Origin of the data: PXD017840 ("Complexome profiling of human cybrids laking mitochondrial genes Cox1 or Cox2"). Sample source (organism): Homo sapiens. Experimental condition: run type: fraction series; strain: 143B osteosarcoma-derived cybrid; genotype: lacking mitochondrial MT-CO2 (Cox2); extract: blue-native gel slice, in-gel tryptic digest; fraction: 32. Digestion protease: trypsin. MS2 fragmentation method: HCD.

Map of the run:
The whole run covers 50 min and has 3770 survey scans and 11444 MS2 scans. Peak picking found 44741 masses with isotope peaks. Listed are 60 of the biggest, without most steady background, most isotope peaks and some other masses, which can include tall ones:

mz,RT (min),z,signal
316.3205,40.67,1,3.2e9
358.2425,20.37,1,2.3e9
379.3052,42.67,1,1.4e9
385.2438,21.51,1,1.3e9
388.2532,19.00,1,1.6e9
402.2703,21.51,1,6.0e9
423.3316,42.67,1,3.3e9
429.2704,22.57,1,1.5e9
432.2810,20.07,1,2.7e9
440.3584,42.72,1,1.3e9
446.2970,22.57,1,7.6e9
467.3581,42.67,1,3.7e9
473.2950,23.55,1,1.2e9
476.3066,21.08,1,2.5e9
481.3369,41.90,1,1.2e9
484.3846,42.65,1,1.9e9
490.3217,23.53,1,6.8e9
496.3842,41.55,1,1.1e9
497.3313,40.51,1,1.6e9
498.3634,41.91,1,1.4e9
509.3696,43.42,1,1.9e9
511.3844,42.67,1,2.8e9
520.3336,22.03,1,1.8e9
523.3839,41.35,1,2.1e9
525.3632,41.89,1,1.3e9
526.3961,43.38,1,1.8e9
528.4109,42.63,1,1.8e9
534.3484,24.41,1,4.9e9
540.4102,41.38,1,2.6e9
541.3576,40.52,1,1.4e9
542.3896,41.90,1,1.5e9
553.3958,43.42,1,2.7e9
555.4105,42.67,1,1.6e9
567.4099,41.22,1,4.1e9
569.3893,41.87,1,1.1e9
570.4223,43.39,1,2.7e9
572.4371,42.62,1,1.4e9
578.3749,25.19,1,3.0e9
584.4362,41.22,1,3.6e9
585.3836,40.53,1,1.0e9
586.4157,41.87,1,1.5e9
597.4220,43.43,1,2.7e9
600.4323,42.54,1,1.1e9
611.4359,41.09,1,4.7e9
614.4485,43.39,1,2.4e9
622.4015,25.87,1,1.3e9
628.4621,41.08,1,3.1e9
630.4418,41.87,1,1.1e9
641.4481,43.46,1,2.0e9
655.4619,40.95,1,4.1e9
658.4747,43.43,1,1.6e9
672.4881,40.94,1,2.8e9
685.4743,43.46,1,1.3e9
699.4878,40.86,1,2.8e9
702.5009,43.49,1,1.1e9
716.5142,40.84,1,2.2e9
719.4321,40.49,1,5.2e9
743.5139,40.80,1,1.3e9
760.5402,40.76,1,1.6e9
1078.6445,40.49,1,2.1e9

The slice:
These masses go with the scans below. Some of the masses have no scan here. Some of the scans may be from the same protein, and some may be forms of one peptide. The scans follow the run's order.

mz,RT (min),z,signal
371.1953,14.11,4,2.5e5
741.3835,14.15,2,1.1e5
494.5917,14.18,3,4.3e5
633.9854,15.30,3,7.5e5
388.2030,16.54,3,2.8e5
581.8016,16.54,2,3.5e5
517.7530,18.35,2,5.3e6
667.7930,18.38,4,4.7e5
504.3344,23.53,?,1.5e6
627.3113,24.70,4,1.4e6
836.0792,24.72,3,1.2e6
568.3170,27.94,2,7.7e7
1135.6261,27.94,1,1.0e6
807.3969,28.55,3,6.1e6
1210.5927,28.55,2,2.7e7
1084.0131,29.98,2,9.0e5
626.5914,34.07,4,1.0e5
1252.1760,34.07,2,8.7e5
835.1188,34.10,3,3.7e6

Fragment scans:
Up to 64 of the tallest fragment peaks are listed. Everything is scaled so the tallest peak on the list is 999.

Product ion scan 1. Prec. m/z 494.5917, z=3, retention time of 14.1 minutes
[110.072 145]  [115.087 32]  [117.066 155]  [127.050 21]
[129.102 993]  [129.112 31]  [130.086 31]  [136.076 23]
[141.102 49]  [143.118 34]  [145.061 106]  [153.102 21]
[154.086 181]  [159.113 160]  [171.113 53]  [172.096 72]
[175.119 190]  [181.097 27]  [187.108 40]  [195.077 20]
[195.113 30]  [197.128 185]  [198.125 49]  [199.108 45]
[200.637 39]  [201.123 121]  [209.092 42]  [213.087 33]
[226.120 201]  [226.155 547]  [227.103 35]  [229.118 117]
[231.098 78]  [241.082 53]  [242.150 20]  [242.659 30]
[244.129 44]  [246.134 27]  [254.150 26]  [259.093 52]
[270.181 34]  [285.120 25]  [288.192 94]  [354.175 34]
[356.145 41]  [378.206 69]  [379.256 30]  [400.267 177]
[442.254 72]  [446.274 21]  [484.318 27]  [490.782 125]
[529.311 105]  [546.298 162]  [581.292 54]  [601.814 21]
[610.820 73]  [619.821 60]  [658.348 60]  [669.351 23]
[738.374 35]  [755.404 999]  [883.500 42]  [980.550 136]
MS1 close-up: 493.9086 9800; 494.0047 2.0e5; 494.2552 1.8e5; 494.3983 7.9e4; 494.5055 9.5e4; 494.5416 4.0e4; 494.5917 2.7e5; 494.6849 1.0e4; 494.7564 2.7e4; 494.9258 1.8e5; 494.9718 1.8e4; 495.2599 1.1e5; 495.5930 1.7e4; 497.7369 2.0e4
Peaks accounted for: 175.12 y1, 400.27 y3, 200.64 y3^2, 529.31 y4, 658.35 y5, 755.40 y6, 378.21 y6^2, 883.50 y7, 442.25 y7^2, 980.55 y8, 490.78 y8^2, 619.82 y10^2, 669.35 y11^2, 145.06 b2, 244.13 b3, 738.37 y6-NH3, 546.30 y9-H2O^2, 610.82 y10-H2O^2, 127.05 b2-H2O, 226.12 b3-H2O, 117.07 a2, 159.11 SV-CO internal, 187.11 SV internal, 199.11 EP-CO internal, 201.12 VE-CO internal, 209.09 EP-H2O internal, 226.16 PK internal, 227.10 EP internal, 229.12 VE internal, 231.10 EE-CO internal, 241.08 EE-H2O internal, 259.09 EE internal, 356.15 EEP internal, 581.29 PKPEE internal, 129.11 R immonium
Proposed sequence: GSVEEPKPEEPKR
Match confidence: confident
Alternatives: none
Protein: A-kinase anchor protein 12 (AKAP12, Q02952)

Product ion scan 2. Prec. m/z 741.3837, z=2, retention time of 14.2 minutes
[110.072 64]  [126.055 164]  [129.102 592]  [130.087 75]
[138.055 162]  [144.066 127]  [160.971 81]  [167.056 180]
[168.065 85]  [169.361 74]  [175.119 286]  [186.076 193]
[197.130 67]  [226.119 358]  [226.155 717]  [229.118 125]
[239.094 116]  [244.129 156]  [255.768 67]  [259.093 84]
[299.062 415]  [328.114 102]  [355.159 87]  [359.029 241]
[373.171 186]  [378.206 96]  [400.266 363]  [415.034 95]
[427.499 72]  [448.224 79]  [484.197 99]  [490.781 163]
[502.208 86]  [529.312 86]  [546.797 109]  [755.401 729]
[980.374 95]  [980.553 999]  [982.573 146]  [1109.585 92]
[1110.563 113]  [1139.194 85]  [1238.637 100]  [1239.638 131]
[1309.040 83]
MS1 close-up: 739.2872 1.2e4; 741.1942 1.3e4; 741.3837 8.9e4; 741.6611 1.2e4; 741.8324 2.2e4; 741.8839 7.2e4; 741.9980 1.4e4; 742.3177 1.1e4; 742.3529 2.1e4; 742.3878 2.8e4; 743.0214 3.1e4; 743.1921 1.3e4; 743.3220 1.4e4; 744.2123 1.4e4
Same neutral mass as scan 1, in a different charge state and at about the same time. The peaks in common include scan 1's b3, y1, y3, y4, y6, y6^2, y8 and y8^2.
Peaks accounted for: 175.12 y1, 400.27 y3, 529.31 y4, 755.40 y6, 378.21 y6^2, 980.55 y8, 490.78 y8^2, 1109.59 y9, 1238.64 y10, 244.13 b3, 373.17 b4, 502.21 b5, 226.12 b3-H2O, 355.16 b4-H2O, 484.20 b5-H2O, 226.16 PK internal, 229.12 VE internal, 259.09 EE internal, 1239.64 y10+i
Proposed sequence: GSVEEPKPEEPKR
Match confidence: confident
Alternatives: none
Protein: A-kinase anchor protein 12 (AKAP12, Q02952)

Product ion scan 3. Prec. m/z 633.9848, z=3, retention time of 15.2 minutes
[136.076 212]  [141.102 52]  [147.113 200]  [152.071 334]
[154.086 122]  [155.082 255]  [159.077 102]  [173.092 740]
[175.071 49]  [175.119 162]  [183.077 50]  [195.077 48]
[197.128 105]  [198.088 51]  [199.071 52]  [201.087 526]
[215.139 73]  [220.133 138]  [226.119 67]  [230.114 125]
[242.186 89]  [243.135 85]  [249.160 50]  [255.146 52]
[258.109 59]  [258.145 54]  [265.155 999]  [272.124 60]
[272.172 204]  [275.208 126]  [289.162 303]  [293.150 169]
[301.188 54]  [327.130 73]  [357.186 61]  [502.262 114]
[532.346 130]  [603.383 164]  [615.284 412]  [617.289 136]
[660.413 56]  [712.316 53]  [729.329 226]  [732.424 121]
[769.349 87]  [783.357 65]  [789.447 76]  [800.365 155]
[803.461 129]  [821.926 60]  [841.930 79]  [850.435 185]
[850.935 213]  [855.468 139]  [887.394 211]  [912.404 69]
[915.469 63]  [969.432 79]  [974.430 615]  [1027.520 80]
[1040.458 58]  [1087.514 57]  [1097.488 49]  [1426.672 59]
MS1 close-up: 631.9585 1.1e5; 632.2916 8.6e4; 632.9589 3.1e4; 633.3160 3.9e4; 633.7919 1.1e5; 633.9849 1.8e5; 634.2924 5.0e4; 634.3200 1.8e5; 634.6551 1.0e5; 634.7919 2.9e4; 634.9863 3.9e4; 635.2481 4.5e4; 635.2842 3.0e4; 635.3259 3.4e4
Peaks accounted for: 147.11 y1, 275.21 y2, 532.35 y5, 603.38 y6, 732.42 y7, 803.46 y8, 850.44 y15^2, 201.09 b2, 272.12 b3, 783.36 b7, 969.43 b8, 1097.49 b9, 183.08 b2-H2O, 173.09 a2, 258.15 SGL internal, 357.19 AER internal, 850.94 y15^2+i
Proposed sequence: AEAERPEE(+57.02)QAEASGLKK
Match confidence: possible
Alternatives: AEAE(+57.02)RPEEQAEASGLKK [unlikely]; AEAERPE(+57.02)EQAEASGLKK [unlikely]
Protein: A-kinase anchor protein 12 (AKAP12, Q02952), if the peptide is right

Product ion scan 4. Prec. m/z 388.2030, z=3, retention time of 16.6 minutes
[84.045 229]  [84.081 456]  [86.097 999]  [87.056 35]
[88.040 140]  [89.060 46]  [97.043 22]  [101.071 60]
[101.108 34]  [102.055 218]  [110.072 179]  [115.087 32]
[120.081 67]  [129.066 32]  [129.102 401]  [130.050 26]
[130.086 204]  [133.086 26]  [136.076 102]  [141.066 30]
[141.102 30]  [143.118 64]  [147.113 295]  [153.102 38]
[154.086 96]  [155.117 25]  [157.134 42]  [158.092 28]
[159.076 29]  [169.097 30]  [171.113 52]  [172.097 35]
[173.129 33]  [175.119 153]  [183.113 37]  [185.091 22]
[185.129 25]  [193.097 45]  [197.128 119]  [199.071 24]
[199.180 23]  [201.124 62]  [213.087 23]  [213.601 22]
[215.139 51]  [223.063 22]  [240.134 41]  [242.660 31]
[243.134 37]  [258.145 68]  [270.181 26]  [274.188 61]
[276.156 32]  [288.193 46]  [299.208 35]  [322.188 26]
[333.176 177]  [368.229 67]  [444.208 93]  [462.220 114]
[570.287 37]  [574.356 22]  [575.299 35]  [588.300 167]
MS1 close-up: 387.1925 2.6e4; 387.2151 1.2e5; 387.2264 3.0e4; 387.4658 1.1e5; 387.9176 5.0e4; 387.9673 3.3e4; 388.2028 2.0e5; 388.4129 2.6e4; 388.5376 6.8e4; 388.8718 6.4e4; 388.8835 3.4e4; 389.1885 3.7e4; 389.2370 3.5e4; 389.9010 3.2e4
Peaks accounted for: 147.11 y1, 276.16 y2, 333.18 y3, 462.22 y4, 575.30 y5, 299.21 b3, 588.30 b6, 129.10 y1-H2O, 130.09 y1-NH3, 258.15 y2-H2O, 444.21 y4-H2O, 169.10 b2-NH3, 141.10 b3-H2O^2, 368.23 b4-H2O, 570.29 b6-H2O, 101.11 a1, 143.12 GL-CO internal, 171.11 GL internal, 173.13 LS-CO internal, 183.11 LS-H2O internal, 201.12 LS internal, 215.14 LE-CO internal, 243.13 LE internal, 84.05 E-H2O immonium, 84.08 K-NH3 immonium, 86.10 L/I immonium, 88.04 D immonium, 102.06 E immonium
Proposed sequence: KGLSSDLEGEK
Match confidence: confident
Alternatives: none
Protein: A-kinase anchor protein 12 (AKAP12, Q02952)

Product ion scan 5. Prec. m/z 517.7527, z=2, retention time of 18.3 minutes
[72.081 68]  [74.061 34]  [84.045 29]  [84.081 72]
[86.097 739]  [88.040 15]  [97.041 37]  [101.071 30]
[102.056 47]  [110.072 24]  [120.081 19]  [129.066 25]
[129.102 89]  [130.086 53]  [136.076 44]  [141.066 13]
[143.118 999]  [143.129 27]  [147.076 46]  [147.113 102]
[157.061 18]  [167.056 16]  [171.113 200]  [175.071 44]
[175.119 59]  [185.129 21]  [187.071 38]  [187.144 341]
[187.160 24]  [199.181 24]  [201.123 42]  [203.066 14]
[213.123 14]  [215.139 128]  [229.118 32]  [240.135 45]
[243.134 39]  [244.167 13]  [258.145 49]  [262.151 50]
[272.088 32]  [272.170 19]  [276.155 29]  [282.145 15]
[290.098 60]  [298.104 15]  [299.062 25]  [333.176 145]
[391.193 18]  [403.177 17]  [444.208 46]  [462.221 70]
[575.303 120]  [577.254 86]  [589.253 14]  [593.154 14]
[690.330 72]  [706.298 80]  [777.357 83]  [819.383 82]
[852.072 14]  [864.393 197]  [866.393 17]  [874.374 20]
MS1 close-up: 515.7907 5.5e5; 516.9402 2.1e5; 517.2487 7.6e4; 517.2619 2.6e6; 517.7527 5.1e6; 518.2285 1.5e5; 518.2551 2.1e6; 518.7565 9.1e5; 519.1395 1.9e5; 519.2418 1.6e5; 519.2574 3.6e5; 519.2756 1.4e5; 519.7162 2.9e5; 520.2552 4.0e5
Compared with scan 4, the neutral mass is about 128.10 Da lighter. The peaks in common include scan 4's y1, y2, y3, y4 and y5. Shifted by that mass: that scan's b3 to 171.11 (b2 here).
Peaks accounted for: 147.11 y1, 276.16 y2, 333.18 y3, 462.22 y4, 575.30 y5, 690.33 y6, 777.36 y7, 864.39 y8, 171.11 b2, 258.15 b3, 129.10 y1-H2O, 130.09 y1-NH3, 444.21 y4-H2O, 240.14 b3-H2O, 143.12 a2, 147.08 SS-CO internal, 157.06 SS-H2O internal, 175.07 SS internal, 187.07 EG internal, 201.12 LS internal, 203.07 SD internal, 215.14 LE-CO internal, 229.12 DL internal, 243.13 LE internal, 272.09 SSD-H2O internal, 290.10 SSD internal, 84.05 E-H2O immonium, 84.08 K-NH3 immonium, 86.10 L/I immonium, 88.04 D immonium, 102.06 E immonium
Proposed sequence: GLSSDLEGEK
Match confidence: confident
Alternatives: none
Protein: A-kinase anchor protein 12 (AKAP12, Q02952)

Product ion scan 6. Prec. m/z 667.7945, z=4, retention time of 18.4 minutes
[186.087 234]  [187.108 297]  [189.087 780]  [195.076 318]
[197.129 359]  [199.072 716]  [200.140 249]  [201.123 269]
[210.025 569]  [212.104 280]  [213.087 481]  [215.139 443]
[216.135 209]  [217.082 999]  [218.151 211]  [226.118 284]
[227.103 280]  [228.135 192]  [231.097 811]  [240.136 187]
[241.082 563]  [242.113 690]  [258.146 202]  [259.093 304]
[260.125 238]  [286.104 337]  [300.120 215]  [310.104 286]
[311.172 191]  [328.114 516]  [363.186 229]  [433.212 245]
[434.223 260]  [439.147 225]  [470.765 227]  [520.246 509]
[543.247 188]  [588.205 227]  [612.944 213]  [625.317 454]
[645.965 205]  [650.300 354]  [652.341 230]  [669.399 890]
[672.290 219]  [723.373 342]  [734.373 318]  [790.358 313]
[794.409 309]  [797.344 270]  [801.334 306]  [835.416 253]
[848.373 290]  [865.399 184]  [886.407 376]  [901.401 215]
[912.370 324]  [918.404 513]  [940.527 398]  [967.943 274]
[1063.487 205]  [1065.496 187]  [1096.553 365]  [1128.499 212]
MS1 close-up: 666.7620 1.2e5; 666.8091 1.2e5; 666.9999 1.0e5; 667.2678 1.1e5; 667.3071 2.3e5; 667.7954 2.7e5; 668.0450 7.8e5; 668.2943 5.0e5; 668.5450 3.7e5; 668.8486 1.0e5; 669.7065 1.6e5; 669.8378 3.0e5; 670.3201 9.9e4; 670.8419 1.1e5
Peaks accounted for: 363.19 y3, 434.22 y4, 650.30 y6, 797.34 y7, 912.37 y8, 790.36 y14^2, 918.40 y17^2, 967.94 y18^2, 259.09 b2, 258.15 y2-H2O, 1063.49 y10-CH4SO, 886.41 y17-CH4SO^2, 241.08 b2-H2O, 328.11 b3-H2O, 231.10 a2, 228.14 AVG internal, 242.11 STA-H2O internal, 260.13 STA internal
Proposed sequence: EESESTAVGQAHSDISKDM(+15.99)SEASEK
Match confidence: probable
Alternatives: none
Protein: A-kinase anchor protein 12 (AKAP12, Q02952)

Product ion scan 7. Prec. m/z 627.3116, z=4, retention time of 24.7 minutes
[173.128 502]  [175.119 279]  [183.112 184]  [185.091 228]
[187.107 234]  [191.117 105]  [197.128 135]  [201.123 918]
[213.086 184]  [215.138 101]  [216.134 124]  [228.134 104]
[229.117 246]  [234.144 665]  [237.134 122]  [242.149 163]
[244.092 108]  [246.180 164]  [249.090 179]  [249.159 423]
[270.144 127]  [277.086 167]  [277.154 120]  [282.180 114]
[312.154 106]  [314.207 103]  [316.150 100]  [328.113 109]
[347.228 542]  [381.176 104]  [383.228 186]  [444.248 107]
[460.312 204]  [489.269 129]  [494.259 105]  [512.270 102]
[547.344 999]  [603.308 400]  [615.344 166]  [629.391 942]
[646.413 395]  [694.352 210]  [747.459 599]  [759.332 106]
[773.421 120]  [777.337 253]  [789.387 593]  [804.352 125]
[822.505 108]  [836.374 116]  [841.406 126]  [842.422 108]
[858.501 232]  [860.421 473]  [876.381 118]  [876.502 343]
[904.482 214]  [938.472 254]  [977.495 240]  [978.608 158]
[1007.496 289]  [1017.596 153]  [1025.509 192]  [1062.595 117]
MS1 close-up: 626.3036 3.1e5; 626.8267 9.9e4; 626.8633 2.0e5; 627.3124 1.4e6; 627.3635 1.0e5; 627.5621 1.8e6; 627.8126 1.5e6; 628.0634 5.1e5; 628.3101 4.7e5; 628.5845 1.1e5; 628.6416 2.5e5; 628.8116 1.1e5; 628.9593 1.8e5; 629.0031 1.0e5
Peaks accounted for: 234.14 y2, 347.23 y3, 460.31 y4, 547.34 y5, 646.41 y6, 747.46 y7, 876.50 y8, 1062.60 y10, 277.09 b2, 216.13 y2-H2O, 629.39 y6-NH3, 213.09 b2-CH4SO, 328.11 b3-CH4SO, 249.09 a2, 314.21 SIL internal, 316.15 EVS internal
Proposed sequence: M(+15.99)EDTLEHTDKEVSVETVSILSK
Match confidence: probable
Alternatives: none
Protein: A-kinase anchor protein 12 (AKAP12, Q02952)

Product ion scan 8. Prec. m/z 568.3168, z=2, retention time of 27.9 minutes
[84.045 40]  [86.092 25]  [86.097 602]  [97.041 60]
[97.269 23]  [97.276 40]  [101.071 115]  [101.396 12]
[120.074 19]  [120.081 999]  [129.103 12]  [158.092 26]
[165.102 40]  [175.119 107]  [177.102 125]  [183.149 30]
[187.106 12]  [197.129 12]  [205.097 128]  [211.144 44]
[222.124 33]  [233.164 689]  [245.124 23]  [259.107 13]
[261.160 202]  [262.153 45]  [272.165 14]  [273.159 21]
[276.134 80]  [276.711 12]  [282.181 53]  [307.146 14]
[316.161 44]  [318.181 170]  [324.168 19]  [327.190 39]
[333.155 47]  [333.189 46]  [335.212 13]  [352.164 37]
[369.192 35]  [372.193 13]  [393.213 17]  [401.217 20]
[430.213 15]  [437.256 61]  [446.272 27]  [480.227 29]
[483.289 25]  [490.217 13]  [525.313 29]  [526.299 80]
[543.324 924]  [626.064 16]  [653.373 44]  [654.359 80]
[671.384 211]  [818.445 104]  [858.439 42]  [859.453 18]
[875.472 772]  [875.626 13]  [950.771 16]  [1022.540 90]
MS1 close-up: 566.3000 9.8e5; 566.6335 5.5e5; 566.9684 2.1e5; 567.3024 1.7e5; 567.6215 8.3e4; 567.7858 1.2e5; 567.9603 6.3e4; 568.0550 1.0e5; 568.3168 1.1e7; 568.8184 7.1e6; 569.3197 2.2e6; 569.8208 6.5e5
Peaks accounted for: 175.12 y1, 262.15 y2, 333.19 y3, 446.27 y4, 543.32 y5, 272.17 y5^2, 671.38 y6, 818.45 y7, 875.47 y8, 1022.54 y9, 261.16 b2, 318.18 b3, 158.09 y1-NH3, 245.12 y2-NH3, 316.16 y3-NH3, 525.31 y5-H2O, 526.30 y5-NH3, 653.37 y6-H2O, 654.36 y6-NH3, 327.19 y6-H2O^2, 401.22 y7-NH3^2, 858.44 y8-NH3, 233.16 a2, 177.10 FG-CO internal, 183.15 PL-CO internal, 205.10 FG internal, 211.14 PL internal, 276.13 FQ internal, 282.18 PLA internal, 333.16 GFQ internal, 352.16 FGF internal, 480.23 FGFQ internal, 84.05 Q-NH3 immonium, 86.10 L/I immonium, 101.07 Q immonium, 120.08 F immonium
Proposed sequence: LFGFQPLASR
Match confidence: confident
Alternatives: none
Protein: 4-hydroxyphenylpyruvate dioxygenase-like protein (HPDL, Q96IR7)

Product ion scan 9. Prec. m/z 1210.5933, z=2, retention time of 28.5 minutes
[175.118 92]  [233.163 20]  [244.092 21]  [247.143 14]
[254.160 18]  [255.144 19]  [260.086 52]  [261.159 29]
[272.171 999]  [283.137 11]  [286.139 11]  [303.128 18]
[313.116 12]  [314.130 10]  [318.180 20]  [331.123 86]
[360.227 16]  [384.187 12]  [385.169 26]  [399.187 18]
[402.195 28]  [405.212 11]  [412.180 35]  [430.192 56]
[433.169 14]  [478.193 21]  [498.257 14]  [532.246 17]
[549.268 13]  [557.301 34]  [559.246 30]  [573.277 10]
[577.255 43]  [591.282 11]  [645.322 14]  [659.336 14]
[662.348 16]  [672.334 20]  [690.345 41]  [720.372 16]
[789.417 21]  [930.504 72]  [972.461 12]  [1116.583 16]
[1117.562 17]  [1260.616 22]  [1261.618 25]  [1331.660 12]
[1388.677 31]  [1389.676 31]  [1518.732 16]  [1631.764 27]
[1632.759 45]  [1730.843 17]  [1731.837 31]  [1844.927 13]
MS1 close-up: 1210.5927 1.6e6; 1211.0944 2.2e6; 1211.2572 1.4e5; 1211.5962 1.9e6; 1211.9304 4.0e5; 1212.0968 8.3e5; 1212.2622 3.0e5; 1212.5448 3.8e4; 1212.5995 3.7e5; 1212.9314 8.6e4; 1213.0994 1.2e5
Peaks accounted for: 175.12 y1, 272.17 y2, 557.30 y5, 720.37 y6, 930.50 y8, 1260.62 y12, 1331.66 y13, 1388.68 y14, 1631.76 y16, 1730.84 y17, 260.09 b3, 331.12 b4, 430.19 b5, 577.26 b6, 690.35 b7, 789.42 b8, 254.16 y2-H2O, 255.14 y2-NH3, 313.12 b4-H2O, 412.18 b5-H2O, 559.25 b6-H2O, 672.33 b7-H2O, 303.13 a4, 402.20 a5, 549.27 a6, 662.35 a7, 233.16 FL-CO internal, 244.09 NE internal, 247.14 VF internal, 261.16 FL internal, 286.14 DAV internal, 318.18 AVF internal, 360.23 VFL internal, 659.34 PLYGLD internal, 1261.62 y12+i, 1389.68 y14+i, 1632.76 y16+i, 1731.84 y17+i
Proposed sequence: SGDAVFLVNEGAGSGEPLYGLDPR
Match confidence: confident
Alternatives: none
Protein: 4-hydroxyphenylpyruvate dioxygenase-like protein (HPDL, Q96IR7)

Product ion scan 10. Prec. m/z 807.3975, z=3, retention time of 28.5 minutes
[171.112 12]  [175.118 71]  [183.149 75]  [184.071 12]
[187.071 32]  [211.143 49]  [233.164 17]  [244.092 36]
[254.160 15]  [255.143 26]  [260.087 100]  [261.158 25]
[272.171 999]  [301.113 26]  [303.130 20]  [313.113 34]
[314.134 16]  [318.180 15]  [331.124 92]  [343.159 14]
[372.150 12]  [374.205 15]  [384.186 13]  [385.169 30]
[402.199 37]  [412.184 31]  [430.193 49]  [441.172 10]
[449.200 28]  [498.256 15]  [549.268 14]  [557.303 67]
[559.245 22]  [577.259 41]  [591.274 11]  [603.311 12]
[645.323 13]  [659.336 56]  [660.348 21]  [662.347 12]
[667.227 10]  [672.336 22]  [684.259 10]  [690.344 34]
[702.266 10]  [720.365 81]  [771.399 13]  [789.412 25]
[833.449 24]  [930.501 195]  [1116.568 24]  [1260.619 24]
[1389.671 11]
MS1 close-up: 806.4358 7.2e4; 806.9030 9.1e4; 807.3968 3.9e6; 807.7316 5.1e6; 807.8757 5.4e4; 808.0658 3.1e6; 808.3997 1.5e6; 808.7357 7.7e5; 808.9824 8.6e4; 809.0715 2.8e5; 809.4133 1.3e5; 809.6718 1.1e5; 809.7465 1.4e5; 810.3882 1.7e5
The same neutral mass as scan 9, in a different charge state and at about the same time. Recurring here: scan 9's b7, b8, y1, y2, y5, y6, y8 and y12.
Peaks accounted for: 175.12 y1, 272.17 y2, 557.30 y5, 720.37 y6, 833.45 y7, 930.50 y8, 1116.57 y10, 1260.62 y12, 260.09 b3, 331.12 b4, 430.19 b5, 577.26 b6, 690.34 b7, 789.41 b8, 254.16 y2-H2O, 255.14 y2-NH3, 313.11 b4-H2O, 412.18 b5-H2O, 559.25 b6-H2O, 672.34 b7-H2O, 771.40 b8-H2O, 303.13 a4, 402.20 a5, 549.27 a6, 662.35 a7, 171.11 AV internal, 183.15 PL-CO internal, 187.07 DA internal, 211.14 PL internal, 233.16 FL-CO internal, 244.09 NE internal, 261.16 FL internal, 301.11 NEG internal, 318.18 AVF internal, 343.16 VNE internal, 372.15 NEGA internal, 374.21 PLY internal, 449.20 YGLD internal, 659.34 PLYGLD internal
Proposed sequence: SGDAVFLVNEGAGSGEPLYGLDPR
Match confidence: confident
Alternatives: none
Protein: 4-hydroxyphenylpyruvate dioxygenase-like protein (HPDL, Q96IR7)

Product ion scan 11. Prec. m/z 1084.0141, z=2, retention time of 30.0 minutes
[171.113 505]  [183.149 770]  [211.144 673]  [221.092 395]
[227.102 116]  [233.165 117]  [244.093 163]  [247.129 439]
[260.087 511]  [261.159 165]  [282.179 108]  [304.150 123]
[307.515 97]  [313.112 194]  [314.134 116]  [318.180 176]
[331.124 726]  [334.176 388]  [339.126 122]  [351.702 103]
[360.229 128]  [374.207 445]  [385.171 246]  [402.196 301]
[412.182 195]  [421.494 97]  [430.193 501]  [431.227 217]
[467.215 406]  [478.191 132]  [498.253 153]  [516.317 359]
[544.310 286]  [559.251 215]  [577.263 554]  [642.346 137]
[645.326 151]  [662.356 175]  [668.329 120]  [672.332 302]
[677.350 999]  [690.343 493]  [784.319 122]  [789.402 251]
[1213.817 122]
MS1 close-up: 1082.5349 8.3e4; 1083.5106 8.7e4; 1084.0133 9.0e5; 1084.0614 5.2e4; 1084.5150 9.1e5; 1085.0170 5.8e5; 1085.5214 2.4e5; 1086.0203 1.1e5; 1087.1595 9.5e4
Relative to scan 10, this peptide measures about 253.16 Da lighter. Shared peaks include scan 10's b3, b4, b5, b6 and b7. Moved by the same mass: that scan's y5 to 304.15 (y3 here), y6 to 467.22 (y4 here), y8 to 677.35 (y6 here).
Peaks accounted for: 247.13 y2, 304.15 y3, 467.22 y4, 677.35 y6, 260.09 b3, 331.12 b4, 430.19 b5, 577.26 b6, 690.34 b7, 313.11 b4-H2O, 412.18 b5-H2O, 559.25 b6-H2O, 672.33 b7-H2O, 402.20 a5, 171.11 AV internal, 183.15 PL-CO internal, 211.14 PL internal, 221.09 YG internal, 227.10 EP internal, 233.17 FL-CO internal, 244.09 NE internal, 261.16 FL internal, 318.18 AVF internal, 334.18 LYG internal, 360.23 VFL internal, 374.21 PLY internal, 431.23 PLYG internal, 544.31 PLYGL internal
Proposed sequence: SGDAVFLVNEGAGSGEPLYGLD
Match confidence: probable
Alternatives: none
Protein: 4-hydroxyphenylpyruvate dioxygenase-like protein (HPDL, Q96IR7)

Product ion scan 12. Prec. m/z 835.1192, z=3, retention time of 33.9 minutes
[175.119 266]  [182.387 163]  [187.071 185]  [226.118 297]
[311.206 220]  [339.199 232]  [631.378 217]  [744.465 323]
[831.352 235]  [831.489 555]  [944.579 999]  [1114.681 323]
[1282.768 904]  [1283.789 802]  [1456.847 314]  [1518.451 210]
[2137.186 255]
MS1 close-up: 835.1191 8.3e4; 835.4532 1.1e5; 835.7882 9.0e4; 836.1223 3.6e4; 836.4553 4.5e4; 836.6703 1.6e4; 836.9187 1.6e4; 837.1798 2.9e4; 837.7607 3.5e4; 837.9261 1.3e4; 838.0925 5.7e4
Peaks accounted for: 175.12 y1, 631.38 y5, 744.47 y6, 831.49 y7, 944.58 y8, 1114.68 y10, 1282.77 y12, 1456.85 y14, 187.07 b2, 831.35 b9-H2O, 226.12 PAG internal, 339.20 PAGI internal
Proposed sequence: DAQGAATYAVVSSPAGILSLTLLER
Match confidence: probable
Alternatives: none
Protein: 4-hydroxyphenylpyruvate dioxygenase-like protein (HPDL, Q96IR7)

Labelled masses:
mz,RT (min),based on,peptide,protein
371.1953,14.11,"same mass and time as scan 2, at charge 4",GSVEEPKPEEPKR,AKAP12
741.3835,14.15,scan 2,GSVEEPKPEEPKR,AKAP12
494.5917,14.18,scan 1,GSVEEPKPEEPKR,AKAP12
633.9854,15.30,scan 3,AEAERPEE(+57.02)QAEASGLKK (uncertain),"AKAP12, if the peptide is right"
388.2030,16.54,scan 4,KGLSSDLEGEK,AKAP12
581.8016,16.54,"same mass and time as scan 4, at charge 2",KGLSSDLEGEK,AKAP12
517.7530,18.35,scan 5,GLSSDLEGEK,AKAP12
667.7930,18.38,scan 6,EESESTAVGQAHSDISKDM(+15.99)SEASEK,AKAP12
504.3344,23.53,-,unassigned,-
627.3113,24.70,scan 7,M(+15.99)EDTLEHTDKEVSVETVSILSK,AKAP12
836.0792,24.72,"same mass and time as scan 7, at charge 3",M(+15.99)EDTLEHTDKEVSVETVSILSK,AKAP12
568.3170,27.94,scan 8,LFGFQPLASR,HPDL
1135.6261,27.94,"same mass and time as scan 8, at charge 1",LFGFQPLASR,HPDL
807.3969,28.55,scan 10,SGDAVFLVNEGAGSGEPLYGLDPR,HPDL
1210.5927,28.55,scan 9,SGDAVFLVNEGAGSGEPLYGLDPR,HPDL
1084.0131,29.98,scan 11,SGDAVFLVNEGAGSGEPLYGLD,HPDL
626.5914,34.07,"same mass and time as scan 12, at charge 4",DAQGAATYAVVSSPAGILSLTLLER,HPDL
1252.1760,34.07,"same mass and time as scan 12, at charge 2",DAQGAATYAVVSSPAGILSLTLLER,HPDL
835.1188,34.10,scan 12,DAQGAATYAVVSSPAGILSLTLLER,HPDL

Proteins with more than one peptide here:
- Scans 1, 2, 4, 5, 6 and 7: 5 peptides of A-kinase anchor protein 12 (AKAP12, Q02952). These scans cover residues 659-671, 1239-1260, 1494-1504 and 1616-1640 of its 1782 residues. Scan 3 may belong here too.
- Scans 8, 9, 10, 11 and 12: 4 peptides of 4-hydroxyphenylpyruvate dioxygenase-like protein (HPDL, Q96IR7). These scans cover residues 28-37, 49-72 and 111-135 of its 371 residues.